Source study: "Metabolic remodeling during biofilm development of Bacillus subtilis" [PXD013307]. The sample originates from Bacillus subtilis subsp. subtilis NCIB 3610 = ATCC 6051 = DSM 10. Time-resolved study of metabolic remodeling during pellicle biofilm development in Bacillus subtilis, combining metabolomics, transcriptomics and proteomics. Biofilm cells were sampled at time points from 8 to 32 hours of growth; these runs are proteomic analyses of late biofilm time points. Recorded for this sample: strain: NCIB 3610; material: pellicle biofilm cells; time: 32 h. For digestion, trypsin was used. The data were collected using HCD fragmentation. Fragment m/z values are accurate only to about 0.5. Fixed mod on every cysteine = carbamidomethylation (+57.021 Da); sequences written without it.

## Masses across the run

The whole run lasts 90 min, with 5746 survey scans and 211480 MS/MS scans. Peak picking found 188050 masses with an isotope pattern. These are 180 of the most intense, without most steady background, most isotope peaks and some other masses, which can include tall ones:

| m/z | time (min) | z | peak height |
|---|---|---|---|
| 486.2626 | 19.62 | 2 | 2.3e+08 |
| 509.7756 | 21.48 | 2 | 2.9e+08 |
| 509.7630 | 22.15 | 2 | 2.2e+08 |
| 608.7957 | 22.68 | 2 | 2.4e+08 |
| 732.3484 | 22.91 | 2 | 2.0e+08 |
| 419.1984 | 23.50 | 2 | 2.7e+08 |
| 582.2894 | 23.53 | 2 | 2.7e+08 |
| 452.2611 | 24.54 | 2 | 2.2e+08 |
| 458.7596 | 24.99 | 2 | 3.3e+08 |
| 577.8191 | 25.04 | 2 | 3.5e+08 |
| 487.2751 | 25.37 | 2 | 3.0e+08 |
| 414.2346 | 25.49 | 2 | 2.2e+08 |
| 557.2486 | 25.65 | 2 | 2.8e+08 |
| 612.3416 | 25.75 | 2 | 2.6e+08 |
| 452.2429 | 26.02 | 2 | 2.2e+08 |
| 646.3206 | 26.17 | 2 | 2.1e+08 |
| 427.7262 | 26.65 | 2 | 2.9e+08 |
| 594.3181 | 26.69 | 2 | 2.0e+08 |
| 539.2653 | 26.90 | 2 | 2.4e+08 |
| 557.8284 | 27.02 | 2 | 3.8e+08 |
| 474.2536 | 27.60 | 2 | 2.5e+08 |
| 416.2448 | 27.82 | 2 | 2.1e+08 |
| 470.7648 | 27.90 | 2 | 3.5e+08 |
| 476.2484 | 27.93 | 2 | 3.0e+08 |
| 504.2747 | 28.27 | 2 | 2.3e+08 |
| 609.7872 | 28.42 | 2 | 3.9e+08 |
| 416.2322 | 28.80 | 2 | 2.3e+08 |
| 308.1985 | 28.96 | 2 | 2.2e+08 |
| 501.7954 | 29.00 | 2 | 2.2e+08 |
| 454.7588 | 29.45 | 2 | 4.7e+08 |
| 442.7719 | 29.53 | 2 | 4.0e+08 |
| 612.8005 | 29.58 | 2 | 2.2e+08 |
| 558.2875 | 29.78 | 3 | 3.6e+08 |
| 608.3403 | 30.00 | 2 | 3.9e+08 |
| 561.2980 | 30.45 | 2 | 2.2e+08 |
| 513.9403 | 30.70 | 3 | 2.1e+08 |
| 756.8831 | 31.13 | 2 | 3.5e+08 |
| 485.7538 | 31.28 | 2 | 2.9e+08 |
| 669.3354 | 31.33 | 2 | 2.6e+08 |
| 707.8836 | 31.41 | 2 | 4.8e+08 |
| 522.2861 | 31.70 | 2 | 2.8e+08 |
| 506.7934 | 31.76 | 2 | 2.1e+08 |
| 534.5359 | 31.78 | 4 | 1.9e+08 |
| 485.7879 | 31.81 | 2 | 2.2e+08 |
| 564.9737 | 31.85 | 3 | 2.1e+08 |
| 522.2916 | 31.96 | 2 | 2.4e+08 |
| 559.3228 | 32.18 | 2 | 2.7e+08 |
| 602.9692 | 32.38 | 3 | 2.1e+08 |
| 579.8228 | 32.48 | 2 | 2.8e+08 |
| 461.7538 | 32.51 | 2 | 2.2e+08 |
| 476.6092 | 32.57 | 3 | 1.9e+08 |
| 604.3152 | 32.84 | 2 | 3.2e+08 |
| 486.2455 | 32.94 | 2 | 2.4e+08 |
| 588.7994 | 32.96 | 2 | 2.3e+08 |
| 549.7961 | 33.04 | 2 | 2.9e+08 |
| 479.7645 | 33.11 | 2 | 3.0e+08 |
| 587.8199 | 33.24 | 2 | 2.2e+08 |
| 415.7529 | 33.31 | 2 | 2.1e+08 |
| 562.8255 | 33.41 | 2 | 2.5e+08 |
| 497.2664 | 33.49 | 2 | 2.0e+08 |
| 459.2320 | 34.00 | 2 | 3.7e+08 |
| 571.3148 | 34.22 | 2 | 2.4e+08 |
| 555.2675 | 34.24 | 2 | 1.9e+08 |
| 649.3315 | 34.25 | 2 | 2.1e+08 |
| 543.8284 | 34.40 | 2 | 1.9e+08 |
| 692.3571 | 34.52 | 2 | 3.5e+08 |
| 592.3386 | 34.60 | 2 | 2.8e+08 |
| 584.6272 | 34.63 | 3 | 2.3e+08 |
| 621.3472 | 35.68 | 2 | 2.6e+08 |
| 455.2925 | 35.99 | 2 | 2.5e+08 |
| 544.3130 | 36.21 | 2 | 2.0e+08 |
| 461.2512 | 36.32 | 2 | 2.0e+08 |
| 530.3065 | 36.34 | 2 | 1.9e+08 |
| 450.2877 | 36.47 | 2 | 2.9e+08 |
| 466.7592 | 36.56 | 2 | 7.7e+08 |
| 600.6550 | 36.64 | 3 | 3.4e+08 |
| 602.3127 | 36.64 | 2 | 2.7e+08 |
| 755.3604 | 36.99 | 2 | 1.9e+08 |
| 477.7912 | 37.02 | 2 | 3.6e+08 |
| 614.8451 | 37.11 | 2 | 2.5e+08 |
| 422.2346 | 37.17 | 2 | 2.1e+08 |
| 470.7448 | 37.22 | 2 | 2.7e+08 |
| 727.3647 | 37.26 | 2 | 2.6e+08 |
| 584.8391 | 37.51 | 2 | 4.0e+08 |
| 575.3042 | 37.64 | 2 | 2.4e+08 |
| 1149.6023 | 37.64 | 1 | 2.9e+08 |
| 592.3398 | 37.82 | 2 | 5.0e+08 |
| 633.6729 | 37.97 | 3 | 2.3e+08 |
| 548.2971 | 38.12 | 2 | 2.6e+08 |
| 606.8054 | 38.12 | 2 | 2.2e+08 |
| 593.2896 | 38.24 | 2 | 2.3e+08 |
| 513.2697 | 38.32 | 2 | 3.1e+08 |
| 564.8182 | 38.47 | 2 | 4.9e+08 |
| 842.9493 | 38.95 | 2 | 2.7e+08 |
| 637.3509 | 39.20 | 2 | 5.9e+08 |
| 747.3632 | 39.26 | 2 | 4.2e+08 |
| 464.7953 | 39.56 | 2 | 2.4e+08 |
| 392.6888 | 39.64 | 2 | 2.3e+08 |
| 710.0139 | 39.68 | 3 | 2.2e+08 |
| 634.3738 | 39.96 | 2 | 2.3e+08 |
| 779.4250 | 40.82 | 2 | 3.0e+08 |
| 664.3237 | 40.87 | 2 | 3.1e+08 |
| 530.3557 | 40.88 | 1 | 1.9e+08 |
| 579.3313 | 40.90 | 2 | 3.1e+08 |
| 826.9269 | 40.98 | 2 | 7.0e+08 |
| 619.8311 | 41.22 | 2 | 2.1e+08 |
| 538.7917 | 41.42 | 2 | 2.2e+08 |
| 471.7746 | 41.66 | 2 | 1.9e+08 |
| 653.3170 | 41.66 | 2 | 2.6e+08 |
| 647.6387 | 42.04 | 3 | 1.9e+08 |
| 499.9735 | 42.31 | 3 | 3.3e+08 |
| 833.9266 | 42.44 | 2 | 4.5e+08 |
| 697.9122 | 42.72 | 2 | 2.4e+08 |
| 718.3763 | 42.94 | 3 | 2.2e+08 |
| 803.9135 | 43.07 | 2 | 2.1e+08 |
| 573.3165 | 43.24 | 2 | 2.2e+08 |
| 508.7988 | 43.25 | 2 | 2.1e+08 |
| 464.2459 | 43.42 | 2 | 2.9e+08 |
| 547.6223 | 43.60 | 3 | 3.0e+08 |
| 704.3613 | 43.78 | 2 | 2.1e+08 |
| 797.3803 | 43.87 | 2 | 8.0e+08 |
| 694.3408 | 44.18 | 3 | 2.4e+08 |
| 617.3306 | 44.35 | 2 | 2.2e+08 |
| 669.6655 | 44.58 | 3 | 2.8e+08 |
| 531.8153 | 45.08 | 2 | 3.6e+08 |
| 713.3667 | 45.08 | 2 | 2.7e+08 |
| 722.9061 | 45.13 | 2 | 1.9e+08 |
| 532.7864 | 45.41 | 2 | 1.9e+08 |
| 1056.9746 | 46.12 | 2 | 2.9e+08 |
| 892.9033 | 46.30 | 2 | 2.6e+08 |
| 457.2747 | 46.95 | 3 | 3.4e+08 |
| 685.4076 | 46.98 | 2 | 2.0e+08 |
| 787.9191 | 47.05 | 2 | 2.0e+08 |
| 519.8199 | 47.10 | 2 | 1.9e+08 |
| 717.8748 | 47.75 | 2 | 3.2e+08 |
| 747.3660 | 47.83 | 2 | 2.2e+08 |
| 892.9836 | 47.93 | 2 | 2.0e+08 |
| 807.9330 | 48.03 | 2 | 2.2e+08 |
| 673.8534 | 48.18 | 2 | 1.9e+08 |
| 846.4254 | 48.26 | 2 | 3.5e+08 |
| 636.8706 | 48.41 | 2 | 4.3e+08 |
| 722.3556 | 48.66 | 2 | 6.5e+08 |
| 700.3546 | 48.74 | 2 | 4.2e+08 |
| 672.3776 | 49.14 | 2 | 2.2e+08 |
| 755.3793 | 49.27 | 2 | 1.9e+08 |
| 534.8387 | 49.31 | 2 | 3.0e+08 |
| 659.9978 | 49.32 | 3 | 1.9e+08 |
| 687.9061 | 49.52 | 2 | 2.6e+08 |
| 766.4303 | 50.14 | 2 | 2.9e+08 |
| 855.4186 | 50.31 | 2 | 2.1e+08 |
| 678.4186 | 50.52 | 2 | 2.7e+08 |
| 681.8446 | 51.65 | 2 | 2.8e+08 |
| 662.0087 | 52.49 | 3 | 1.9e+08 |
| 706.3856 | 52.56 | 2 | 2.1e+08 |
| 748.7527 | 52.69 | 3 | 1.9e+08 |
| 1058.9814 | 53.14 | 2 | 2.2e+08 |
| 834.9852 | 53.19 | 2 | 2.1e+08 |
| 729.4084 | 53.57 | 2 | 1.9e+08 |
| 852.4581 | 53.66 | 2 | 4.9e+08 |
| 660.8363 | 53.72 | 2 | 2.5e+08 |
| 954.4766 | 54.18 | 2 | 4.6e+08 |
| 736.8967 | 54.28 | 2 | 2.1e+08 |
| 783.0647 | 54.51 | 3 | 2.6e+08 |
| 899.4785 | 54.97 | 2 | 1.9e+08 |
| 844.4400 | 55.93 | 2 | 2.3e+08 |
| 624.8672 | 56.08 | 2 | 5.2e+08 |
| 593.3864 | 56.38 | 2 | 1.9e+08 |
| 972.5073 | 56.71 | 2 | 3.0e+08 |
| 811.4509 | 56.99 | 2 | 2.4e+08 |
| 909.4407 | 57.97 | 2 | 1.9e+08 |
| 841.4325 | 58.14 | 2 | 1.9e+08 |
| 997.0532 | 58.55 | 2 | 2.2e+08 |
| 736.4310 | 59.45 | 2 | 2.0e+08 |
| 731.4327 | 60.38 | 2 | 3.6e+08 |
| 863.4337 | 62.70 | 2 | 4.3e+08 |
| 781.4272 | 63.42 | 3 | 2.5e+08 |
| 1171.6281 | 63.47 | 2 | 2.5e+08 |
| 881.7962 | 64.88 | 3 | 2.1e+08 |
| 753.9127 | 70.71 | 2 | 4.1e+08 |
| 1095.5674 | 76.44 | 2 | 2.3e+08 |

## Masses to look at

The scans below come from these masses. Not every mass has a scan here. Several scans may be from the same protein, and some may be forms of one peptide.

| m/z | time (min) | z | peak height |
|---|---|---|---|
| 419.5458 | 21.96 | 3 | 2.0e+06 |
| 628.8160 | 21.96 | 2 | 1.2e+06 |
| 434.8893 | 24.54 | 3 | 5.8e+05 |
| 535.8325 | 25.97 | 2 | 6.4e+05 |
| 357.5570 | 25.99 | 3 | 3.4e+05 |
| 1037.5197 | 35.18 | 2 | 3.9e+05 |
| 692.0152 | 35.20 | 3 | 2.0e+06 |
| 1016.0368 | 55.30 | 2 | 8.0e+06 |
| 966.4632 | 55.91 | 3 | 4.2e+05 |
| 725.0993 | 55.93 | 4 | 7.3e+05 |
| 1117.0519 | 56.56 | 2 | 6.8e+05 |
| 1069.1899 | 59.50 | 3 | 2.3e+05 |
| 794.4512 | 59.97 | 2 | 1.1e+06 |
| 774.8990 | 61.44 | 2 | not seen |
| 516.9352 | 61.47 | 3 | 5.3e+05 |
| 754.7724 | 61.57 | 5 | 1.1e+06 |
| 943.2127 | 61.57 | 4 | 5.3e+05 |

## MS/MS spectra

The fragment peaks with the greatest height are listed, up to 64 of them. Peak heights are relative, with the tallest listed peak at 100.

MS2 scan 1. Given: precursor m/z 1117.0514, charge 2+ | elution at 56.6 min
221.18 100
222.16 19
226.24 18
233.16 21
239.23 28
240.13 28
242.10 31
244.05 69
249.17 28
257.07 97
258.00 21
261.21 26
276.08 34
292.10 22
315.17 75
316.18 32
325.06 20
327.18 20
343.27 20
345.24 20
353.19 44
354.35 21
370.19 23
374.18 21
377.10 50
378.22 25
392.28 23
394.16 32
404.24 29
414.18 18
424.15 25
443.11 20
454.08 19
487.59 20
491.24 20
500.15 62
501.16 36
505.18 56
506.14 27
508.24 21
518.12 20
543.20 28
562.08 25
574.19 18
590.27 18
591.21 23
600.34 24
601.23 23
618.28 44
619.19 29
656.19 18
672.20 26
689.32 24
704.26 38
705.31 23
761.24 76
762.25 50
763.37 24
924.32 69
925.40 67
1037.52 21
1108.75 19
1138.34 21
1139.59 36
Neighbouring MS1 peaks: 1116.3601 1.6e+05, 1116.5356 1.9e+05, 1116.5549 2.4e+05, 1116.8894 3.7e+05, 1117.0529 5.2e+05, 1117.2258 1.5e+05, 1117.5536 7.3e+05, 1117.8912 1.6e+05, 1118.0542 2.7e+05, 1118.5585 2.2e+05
Fragment ions:
* 244.05 = y2 +PK
* 315.17 = y3 +A
* 443.11 = y4 +Q
* 500.15 = y5 +G
* 704.26 = y7 +GF
* 761.24 = y8 +G
* 924.32 = y9 +Y
* 1037.52 = y10 +I
* 249.17 = b2 +TF
* 377.10 = b3 +Q
* 505.18 = b4 +Q
* 618.28 = b5 +L
* 689.32 = b6 +A
* 672.20 = b6-NH3
* 221.18 = a2
* 590.27 = a5
Candidate: TFQQLASGFDTIYGGFGQAPK
Conf.: 99%

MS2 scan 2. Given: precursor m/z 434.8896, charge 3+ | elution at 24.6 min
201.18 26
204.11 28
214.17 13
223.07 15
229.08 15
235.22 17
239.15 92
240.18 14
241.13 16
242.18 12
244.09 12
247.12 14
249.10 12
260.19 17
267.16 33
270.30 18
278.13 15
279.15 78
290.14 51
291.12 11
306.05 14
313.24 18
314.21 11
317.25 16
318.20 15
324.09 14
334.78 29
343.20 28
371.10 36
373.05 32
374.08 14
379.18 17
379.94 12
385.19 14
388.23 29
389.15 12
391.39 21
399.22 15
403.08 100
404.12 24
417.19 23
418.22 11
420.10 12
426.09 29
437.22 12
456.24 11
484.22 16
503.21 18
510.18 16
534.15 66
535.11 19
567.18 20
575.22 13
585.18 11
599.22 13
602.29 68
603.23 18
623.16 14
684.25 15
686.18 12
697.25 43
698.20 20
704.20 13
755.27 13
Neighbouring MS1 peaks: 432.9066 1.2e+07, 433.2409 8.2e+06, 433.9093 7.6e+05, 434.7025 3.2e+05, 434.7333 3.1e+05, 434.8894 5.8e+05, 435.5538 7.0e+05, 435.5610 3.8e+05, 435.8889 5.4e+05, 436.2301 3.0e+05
Fragment ions: -
Candidate: none found

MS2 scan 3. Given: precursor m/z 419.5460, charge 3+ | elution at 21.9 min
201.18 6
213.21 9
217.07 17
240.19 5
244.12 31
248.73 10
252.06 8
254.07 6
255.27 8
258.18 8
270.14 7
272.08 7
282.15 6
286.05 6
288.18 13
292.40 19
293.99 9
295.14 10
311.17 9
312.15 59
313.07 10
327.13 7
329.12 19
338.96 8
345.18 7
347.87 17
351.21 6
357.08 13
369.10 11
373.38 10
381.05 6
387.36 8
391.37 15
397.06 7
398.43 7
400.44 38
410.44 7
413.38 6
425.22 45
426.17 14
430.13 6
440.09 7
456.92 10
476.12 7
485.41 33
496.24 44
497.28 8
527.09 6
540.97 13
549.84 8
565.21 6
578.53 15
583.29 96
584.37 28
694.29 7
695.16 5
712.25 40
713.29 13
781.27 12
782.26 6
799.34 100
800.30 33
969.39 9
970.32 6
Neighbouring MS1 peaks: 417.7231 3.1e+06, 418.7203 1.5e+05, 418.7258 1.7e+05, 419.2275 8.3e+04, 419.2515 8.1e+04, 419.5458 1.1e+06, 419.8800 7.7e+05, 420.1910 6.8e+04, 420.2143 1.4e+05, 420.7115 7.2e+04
Fragment ions:
* 312.15 = y2 +HR
* 425.22 = y3 +I
* 213.21 = y3^2
* 496.24 = y4 +A
* 248.73 = y4^2
* 583.29 = y5 +S
* 292.40 = y5^2
* 712.25 = y6 +E
* 357.08 = y6^2
* 799.34 = y7 +S
* 400.44 = y7^2
* 456.92 = y8^2 +L
* 969.39 = y9 +G
* 485.41 = y9^2
* 549.84 = y10^2 +E
* 578.53 = y11^2 +G
* 288.18 = b3 +TGE
* 345.18 = b4 +G
* 295.14 = y2-NH3
* 565.21 = y5-H2O
* 694.29 = y6-H2O
* 347.87 = y6-H2O^2
* 391.37 = y7-H2O^2
* 270.14 = b3-H2O
* 327.13 = b4-H2O
* 440.09 = b5-H2O
* 426.17 = y3+i
* 497.28 = y4+i
* 584.37 = y5+i
* 713.29 = y6+i
* 800.30 = y7+i
* 970.32 = y9+i
Candidate: TGEGLSESAIHR
Conf.: 99%

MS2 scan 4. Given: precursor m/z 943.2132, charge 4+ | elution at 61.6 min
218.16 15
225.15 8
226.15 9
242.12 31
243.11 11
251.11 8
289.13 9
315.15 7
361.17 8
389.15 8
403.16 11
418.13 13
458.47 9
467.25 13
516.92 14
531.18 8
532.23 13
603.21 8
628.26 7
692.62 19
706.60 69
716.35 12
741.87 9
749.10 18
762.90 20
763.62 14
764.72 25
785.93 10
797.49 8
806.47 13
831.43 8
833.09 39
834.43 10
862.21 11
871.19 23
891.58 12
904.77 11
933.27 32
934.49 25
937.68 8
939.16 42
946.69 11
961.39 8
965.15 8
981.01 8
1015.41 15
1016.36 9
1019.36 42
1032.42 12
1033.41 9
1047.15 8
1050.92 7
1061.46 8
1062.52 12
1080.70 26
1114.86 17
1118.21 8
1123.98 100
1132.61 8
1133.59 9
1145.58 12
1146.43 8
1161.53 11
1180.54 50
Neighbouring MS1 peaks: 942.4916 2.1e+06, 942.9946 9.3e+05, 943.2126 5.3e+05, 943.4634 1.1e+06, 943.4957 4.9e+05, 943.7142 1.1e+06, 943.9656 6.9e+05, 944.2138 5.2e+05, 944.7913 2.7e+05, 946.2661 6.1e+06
Fragment ions:
* 218.16 = y2 +AK
* 289.13 = y3 +A
* 403.16 = y4 +N
* 532.23 = y5 +E
* 603.21 = y6 +A
* 716.35 = y7 +I
* 831.43 = y8 +D
* 891.58 = y16^2
* 965.15 = y17^2 +F
* 1123.98 = y20^2 +SET
* 1180.54 = y21^2 +L
* 833.09 = y22^3 +H
* 946.69 = y25^3 +VLE
* 1118.21 = y30^3
* 418.13 = b3 +FNR
* 933.27 = b8
* 467.25 = b8^2
* 1032.42 = b9 +V
* 516.92 = b9^2
* 1145.58 = b10 +L
* 706.60 = b12^2 +EH
* 762.90 = b13^2 +L
* 806.47 = b14^2 +S
* 871.19 = b15^2 +E
* 937.68 = b24^3
* 1015.41 = y18^2 or b9-NH3
* 1033.41 = b9+i
* 1146.43 = b10+i
Candidate: FNRPGFVDVLEHLSETFANDREHVEDIAENAAK
Conf.: 99%

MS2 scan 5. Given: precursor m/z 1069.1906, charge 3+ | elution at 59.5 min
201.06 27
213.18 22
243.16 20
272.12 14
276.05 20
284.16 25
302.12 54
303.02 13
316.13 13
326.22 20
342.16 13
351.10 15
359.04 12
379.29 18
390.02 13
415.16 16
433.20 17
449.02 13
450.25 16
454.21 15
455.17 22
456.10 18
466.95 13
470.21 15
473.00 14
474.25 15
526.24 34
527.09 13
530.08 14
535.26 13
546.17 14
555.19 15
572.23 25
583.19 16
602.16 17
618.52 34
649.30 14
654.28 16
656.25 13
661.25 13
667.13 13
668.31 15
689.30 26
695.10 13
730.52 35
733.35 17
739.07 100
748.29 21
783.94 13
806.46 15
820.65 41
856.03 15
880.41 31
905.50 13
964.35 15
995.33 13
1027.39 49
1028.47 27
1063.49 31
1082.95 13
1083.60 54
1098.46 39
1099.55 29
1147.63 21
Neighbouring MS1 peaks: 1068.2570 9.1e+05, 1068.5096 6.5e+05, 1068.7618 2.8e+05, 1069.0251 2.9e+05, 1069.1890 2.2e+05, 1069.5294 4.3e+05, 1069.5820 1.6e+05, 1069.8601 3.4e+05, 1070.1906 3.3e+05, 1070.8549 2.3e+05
Fragment ions:
* 474.25 = y4
* 733.35 = y6 +MQ
* 880.41 = y7 +F
* 1027.39 = y8 +F
* 1098.46 = y9 +A
* 739.07 = y13^2
* 820.65 = y14^2 +Y
* 856.03 = y15^2 +A
* 1082.95 = y19^2
* 201.06 = b2 +AE
* 302.12 = b3 +T
* 433.20 = b4 +M
* 667.13 = b6 +FS
* 783.94 = b14^2
* 415.16 = b4-H2O
* 748.29 = b7-H2O or b13^2
* 1063.49 = p-H2O^3
* 1028.47 = y8+i
* 1099.55 = y9+i
Candidate: AETMFSVFKPDIEAYPSGHAFFMQSVLR
Conf.: 99%

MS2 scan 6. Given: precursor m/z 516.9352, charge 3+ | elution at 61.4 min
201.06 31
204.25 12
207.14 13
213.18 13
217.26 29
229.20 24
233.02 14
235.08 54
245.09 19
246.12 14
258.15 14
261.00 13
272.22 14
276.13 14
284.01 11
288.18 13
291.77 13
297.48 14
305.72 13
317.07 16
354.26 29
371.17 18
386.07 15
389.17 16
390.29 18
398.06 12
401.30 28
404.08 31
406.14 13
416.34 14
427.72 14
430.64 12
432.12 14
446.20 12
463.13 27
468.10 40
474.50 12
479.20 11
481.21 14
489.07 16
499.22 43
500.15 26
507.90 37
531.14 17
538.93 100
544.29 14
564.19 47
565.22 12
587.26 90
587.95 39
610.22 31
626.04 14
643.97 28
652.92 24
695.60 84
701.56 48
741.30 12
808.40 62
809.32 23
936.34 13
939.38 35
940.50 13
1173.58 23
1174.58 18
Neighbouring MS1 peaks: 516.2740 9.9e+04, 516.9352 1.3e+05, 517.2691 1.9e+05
Fragment ions:
* 288.18 = y2 +LR
* 401.30 = y3 +L
* 201.06 = y3^2
* 564.19 = y4 +Y
* 695.60 = y5 +M
* 808.40 = y6 +L
* 939.38 = y7 +M
* 538.93 = y8^2 +H
* 1173.58 = y9 +P
* 587.26 = y9^2
* 652.92 = y10^2 +M
* 701.56 = y11^2 +P
* 468.10 = y11^3
* 245.09 = b2 +FP
* 610.22 = b5 +MPH
* 305.72 = b5^2
* 741.30 = b6 +M
* 371.17 = b6^2
* 427.72 = b7^2 +L
* 565.22 = y4+i
* 809.32 = y6+i
* 940.50 = y7+i
* 1174.58 = y9+i
Candidate: FPMPHMLMYLLR
Conf.: 99%

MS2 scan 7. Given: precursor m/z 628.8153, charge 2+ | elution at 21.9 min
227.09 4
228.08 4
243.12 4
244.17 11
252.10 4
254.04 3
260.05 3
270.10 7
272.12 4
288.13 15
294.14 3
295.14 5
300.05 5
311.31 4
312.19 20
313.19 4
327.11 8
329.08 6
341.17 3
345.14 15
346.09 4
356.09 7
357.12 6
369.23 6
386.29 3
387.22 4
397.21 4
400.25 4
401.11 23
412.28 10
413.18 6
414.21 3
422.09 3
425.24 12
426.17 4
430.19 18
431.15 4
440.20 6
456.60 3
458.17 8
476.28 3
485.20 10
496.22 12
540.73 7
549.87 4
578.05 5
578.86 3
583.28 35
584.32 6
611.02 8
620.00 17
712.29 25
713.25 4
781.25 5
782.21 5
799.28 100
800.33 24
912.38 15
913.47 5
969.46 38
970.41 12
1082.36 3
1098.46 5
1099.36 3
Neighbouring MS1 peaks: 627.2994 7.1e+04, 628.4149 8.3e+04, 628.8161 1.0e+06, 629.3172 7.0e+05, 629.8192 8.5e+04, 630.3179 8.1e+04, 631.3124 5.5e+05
The same neutral mass as scan 3, at another charge and at about the same time. Recurring here: scan 3's y4, y5, y6, y7, y7^2, y9, y9^2 and y10^2.
Fragment ions:
* 312.19 = y2 +HR
* 425.24 = y3 +I
* 496.22 = y4 +A
* 583.28 = y5 +S
* 712.29 = y6 +E
* 799.28 = y7 +S
* 400.25 = y7^2
* 912.38 = y8 +L
* 969.46 = y9 +G
* 485.20 = y9^2
* 1098.46 = y10 +E
* 549.87 = y10^2
* 288.13 = b3 +TGE
* 345.14 = b4 +G
* 458.17 = b5 +L
* 1082.36 = b11
* 294.14 = y2-H2O
* 295.14 = y2-NH3
* 781.25 = y7-H2O
* 270.10 = b3-H2O
* 327.11 = b4-H2O
* 440.20 = b5-H2O
* 260.05 = a3
* 430.19 = a5
* 620.00 = p-H2O^2
* 426.17 = y3+i
* 584.32 = y5+i
* 713.25 = y6+i
* 800.33 = y7+i
* 913.47 = y8+i
* 970.41 = y9+i
* 1099.36 = y10+i
Candidate: TGEGLSESAIHR
Conf.: 99%

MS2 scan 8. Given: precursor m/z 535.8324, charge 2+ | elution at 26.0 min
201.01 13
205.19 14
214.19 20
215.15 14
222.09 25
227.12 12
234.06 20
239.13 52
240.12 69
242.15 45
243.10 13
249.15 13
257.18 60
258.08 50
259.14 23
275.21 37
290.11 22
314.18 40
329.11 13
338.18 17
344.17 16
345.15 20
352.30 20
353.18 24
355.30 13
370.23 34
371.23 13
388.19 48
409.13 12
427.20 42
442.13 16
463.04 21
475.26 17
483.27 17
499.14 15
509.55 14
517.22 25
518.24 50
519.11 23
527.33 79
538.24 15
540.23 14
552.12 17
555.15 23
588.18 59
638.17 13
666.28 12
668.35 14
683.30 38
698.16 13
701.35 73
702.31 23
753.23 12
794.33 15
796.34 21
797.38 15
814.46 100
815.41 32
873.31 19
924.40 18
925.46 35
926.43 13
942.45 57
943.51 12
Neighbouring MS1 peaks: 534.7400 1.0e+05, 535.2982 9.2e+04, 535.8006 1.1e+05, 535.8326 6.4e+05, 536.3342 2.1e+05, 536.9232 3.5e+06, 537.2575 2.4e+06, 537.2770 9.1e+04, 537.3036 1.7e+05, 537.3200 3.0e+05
Fragment ions:
* 275.21 = y2 +QK
* 388.19 = y3 +L
* 517.22 = y4 +E
* 588.18 = y5 +A
* 701.35 = y6 +I
* 814.46 = y7 +I
* 942.45 = y8 +Q
* 257.18 = b2 +KQ
* 370.23 = b3 +I
* 483.27 = b4 +I
* 242.15 = b4^2
* 683.30 = b6 +AE
* 796.34 = b7 +L
* 924.40 = b8 +Q
* 239.13 = b2-H2O
* 240.12 = b2-NH3
* 353.18 = b3-NH3
* 666.28 = b6-NH3
* 702.31 = y6+i
* 815.41 = y7+i
* 943.51 = y8+i
Candidate: KQIIAELQK
Conf.: 99%

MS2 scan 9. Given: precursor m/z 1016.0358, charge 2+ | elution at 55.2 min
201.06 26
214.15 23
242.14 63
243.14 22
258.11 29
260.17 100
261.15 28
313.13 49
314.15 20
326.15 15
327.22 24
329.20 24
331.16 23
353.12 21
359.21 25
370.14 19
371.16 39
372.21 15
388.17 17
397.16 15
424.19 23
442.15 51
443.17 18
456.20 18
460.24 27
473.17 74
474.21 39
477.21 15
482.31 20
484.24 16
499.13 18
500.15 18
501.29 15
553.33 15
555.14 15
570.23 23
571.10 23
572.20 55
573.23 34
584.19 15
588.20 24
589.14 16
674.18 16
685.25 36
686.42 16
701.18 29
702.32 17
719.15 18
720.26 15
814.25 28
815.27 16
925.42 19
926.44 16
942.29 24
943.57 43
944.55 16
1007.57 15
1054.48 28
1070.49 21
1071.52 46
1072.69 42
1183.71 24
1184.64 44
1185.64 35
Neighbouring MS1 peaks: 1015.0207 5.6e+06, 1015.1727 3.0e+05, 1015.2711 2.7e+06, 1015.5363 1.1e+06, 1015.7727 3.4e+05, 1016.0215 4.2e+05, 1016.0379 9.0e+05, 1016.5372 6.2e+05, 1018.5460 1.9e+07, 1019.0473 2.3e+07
Fragment ions: -
Candidate: unknown

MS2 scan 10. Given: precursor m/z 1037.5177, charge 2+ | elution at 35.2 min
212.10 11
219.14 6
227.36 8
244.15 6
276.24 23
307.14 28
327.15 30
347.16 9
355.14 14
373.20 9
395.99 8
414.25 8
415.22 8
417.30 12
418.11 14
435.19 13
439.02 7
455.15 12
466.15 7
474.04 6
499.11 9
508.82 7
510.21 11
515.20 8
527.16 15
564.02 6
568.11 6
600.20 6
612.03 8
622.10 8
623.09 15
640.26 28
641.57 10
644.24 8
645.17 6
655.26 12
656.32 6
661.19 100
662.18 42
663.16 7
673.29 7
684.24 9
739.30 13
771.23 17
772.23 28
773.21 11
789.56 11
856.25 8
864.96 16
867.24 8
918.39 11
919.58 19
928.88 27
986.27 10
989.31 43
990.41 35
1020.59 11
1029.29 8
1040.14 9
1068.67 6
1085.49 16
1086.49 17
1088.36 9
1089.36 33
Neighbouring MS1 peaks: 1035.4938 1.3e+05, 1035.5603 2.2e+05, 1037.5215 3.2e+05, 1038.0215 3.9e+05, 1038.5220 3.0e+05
Fragment ions:
* 307.14 = y2 +CK
* 435.19 = y3 +Q
* 564.02 = y4 +E
* 661.19 = y5 +P
* 918.39 = y7 +EQ
* 989.31 = y8 +A
* 1088.36 = y9 +V
* 219.14 = b2 +AF
* 347.16 = b3 +K
* 673.29 = b6 +PND
* 1085.49 = b10
* 418.11 = y3-NH3
* 771.23 = y6-H2O
* 772.23 = y6-NH3
* 655.26 = b6-H2O
* 856.25 = b8-NH3
* 662.18 = y5+i
* 773.21 = y6-NH3+i
Candidate: AFKPNDSILVAEQPEQCK
Conf.: 99%

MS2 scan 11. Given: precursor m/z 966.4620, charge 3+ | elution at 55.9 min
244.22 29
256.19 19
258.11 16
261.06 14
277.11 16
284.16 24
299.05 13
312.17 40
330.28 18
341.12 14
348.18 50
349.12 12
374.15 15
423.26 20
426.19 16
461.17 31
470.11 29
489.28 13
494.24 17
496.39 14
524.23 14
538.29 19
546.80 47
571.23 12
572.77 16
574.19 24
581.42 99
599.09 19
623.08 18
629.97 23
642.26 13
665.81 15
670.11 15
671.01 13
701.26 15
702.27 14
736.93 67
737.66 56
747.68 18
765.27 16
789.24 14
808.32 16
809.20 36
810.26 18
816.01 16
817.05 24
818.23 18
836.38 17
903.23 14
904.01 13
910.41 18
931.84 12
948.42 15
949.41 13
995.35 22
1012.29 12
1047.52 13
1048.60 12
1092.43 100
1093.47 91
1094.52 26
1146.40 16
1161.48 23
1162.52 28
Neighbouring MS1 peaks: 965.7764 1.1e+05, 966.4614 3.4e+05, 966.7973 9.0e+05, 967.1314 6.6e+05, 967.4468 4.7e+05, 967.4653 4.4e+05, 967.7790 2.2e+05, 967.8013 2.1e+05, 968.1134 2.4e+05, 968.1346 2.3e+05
Fragment ions:
* 423.26 = y3 +FEK
* 494.24 = y4 +A
* 623.08 = y5 +E
* 312.17 = y5^2
* 809.20 = y7 +GE
* 995.35 = y8 +W
* 1092.43 = y9 +P
* 546.80 = y9^2
* 1162.52 = y19^2
* 348.18 = b3 +SPY
* 461.17 = b4 +L
* 574.19 = b5 +L
* 910.41 = b8 +QHA
* 1047.52 = b9 +H
* 524.23 = b9^2
* 1161.48 = b10 +N
* 581.42 = b10^2
* 629.97 = b11^2 +P
* 736.93 = b13^2 +VD
* 258.11 = y2-H2O
* 810.26 = y7+i
Candidate: SPYLLQHAHNPVDWFPWGEEAFEK
Conf.: 99%

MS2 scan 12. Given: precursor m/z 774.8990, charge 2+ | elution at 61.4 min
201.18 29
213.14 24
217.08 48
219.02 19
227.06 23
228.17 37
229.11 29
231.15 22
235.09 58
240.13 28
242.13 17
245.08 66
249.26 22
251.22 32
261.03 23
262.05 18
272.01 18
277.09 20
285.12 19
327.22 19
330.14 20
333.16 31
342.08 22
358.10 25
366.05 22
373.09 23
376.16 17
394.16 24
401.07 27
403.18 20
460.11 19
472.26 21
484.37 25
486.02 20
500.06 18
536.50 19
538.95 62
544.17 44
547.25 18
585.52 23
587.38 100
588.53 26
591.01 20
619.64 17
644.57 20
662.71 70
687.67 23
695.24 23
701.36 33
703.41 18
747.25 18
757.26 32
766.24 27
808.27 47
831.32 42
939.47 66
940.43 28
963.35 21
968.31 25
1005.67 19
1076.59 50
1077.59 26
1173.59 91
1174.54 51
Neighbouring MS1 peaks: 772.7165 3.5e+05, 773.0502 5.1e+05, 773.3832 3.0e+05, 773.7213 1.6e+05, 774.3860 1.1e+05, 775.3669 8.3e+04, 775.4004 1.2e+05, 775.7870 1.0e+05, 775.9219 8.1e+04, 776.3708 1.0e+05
The same neutral mass as scan 6, at another charge and at about the same time. The peaks in common include scan 6's b2, y5, y6, y7, y8^2, y9, y9^2 and y11^2.
Fragment ions:
* 695.24 = y5
* 808.27 = y6 +L
* 939.47 = y7 +M
* 1076.59 = y8 +H
* 538.95 = y8^2
* 1173.59 = y9 +P
* 587.38 = y9^2
* 701.36 = y11^2 +PM
* 245.08 = b2 +FP
* 376.16 = b3 +M
* 547.25 = y4-NH3
* 227.06 = b2-H2O
* 358.10 = b3-H2O
* 217.08 = a2
* 940.43 = y7+i
* 1077.59 = y8+i
* 1174.54 = y9+i
Candidate: FPMPHMLMYLLR
Conf.: 99%

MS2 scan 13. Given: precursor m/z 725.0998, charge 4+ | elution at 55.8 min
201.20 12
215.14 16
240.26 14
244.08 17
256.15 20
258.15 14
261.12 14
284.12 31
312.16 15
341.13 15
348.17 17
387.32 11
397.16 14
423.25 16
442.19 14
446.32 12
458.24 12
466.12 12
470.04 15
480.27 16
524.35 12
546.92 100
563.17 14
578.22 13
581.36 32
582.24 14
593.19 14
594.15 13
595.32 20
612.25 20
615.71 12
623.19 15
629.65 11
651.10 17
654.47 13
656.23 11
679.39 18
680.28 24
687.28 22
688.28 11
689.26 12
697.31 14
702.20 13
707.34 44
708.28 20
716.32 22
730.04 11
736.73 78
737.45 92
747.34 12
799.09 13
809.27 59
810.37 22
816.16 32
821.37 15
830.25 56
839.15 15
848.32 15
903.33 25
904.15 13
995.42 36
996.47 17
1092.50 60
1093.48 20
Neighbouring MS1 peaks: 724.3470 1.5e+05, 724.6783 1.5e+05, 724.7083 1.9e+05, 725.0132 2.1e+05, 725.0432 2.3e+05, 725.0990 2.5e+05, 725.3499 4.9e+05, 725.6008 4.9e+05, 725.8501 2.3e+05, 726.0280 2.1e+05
The same neutral mass as scan 11, at another charge and at about the same time. Shared peaks include scan 11's b13^2, y3, y5, y5^2, y7, y8, y9 and y9^2.
Fragment ions:
* 423.25 = y3 +FEK
* 623.19 = y5 +EA
* 312.16 = y5^2
* 809.27 = y7 +GE
* 995.42 = y8 +W
* 1092.50 = y9 +P
* 546.92 = y9^2
* 348.17 = b3 +SPY
* 702.20 = b6 +LLQ
* 524.35 = b9^2 +HAH
* 581.36 = b10^2 +N
* 679.39 = b12^2 +PV
* 736.73 = b13^2 +D
* 830.25 = b14^2 +W
* 903.33 = b15^2 +F
* 258.15 = y2-H2O
* 810.37 = y7+i
* 996.47 = y8+i
* 1093.48 = y9+i
Candidate: SPYLLQHAHNPVDWFPWGEEAFEK
Conf.: 99%

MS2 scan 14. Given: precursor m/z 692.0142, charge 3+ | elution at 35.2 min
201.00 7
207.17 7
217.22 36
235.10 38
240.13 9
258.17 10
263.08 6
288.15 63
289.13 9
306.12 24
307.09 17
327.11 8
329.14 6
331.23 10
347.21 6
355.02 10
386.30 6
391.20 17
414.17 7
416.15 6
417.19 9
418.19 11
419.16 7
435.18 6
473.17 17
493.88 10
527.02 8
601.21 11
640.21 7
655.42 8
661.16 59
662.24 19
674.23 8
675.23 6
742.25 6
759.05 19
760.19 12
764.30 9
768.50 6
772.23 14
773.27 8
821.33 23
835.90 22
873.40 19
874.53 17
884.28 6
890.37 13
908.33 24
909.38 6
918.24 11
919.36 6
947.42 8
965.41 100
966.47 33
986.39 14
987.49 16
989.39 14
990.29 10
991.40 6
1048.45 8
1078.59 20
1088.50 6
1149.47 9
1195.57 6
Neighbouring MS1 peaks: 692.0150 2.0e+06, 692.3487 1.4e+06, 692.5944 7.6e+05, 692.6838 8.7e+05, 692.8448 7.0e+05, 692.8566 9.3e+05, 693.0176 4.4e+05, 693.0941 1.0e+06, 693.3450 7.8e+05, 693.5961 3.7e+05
The same neutral mass as scan 10, at another charge and at about the same time. Shared peaks include scan 10's b3, y2, y3, y5, y7, y8 and y9.
Fragment ions:
* 307.09 = y2 +CK
* 435.18 = y3 +Q
* 661.16 = y5 +PE
* 331.23 = y5^2
* 918.24 = y7 +EQ
* 989.39 = y8 +A
* 1088.50 = y9 +V
* 601.21 = y10^2 +L
* 759.05 = y13^2 +DSI
* 347.21 = b3 +AFK
* 873.40 = b8
* 986.39 = b9 +L
* 493.88 = b9^2
* 884.28 = b16^2
* 417.19 = y3-H2O
* 418.19 = y3-NH3
* 772.23 = y6-NH3
* 201.00 = b2-H2O
* 329.14 = b3-H2O
* 742.25 = b7-H2O
* 416.15 = a4
* 662.24 = y5+i
* 773.27 = y6-NH3+i
* 990.29 = y8+i
Candidate: AFKPNDSILVAEQPEQCK
Conf.: 99%

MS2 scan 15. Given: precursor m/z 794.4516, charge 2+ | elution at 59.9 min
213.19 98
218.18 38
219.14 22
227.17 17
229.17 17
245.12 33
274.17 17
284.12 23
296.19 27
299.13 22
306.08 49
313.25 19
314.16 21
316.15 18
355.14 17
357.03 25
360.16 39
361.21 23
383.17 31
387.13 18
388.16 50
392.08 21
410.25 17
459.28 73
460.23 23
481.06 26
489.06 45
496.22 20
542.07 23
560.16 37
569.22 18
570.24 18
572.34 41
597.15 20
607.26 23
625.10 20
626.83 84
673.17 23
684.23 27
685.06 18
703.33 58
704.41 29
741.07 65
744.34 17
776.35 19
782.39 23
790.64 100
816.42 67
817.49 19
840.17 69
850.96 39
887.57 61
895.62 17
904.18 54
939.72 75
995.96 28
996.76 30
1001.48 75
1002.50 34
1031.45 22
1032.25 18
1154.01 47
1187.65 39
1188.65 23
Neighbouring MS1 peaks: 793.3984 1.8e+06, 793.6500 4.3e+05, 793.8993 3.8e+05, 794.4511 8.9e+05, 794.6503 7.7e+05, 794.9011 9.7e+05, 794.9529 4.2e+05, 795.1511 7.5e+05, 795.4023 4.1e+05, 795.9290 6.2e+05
Fragment ions:
* 218.18 = y2 +AK
* 388.16 = y4 +GL
* 459.28 = y5 +A
* 572.34 = y6 +I
* 703.33 = y7 +M
* 816.42 = y8 +L
* 887.57 = y9 +A
* 1001.48 = y10 +N
* 1187.65 = y11 +W
* 213.19 = b2 +VL
* 314.16 = b3 +T
* 313.25 = y3-H2O
* 296.19 = b3-H2O
* 383.17 = b4-H2O
* 569.22 = b5-H2O
* 684.23 = b6-NH3
* 460.23 = y5+i
* 704.41 = y7+i
* 817.49 = y8+i
* 1002.50 = y10+i
* 1188.65 = y11+i
Candidate: VLTSWNALMIAGLAK
Conf.: 99%

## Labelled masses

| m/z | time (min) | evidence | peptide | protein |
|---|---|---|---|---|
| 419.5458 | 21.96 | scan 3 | TGEGLSESAIHR | yyaL |
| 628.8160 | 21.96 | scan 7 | TGEGLSESAIHR | yyaL |
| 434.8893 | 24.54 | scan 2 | unassigned | - |
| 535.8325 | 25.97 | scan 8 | KQIIAELQK | yyaL |
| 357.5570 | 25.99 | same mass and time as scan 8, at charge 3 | KQIIAELQK | yyaL |
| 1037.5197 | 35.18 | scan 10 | AFKPNDSILVAEQPEQCK | yyaL |
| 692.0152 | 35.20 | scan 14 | AFKPNDSILVAEQPEQCK | yyaL |
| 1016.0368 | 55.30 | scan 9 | unassigned | - |
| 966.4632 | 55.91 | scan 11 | SPYLLQHAHNPVDWFPWGEEAFEK | yyaL |
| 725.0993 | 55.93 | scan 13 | SPYLLQHAHNPVDWFPWGEEAFEK | yyaL |
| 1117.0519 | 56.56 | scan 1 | TFQQLASGFDTIYGGFGQAPK | yyaL |
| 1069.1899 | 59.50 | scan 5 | AETMFSVFKPDIEAYPSGHAFFMQSVLR | yyaL |
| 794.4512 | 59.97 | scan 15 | VLTSWNALMIAGLAK | yyaL |
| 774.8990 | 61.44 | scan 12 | FPMPHMLMYLLR | yyaL |
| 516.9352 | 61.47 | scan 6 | FPMPHMLMYLLR | yyaL |
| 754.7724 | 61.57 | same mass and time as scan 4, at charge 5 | FNRPGFVDVLEHLSETFANDREHVEDIAENAAK | yyaL |
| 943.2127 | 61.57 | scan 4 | FNRPGFVDVLEHLSETFANDREHVEDIAENAAK | yyaL |

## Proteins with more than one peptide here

- Scans 1, 3, 4, 5, 6, 7, 8, 10, 11, 12, 13, 14 and 15: 9 peptides of Uncharacterized protein YyaL (yyaL, P37512). These scans cover residues 15-38, 134-166, 176-220, 417-431, 571-598 and 618-644 of its 689 residues.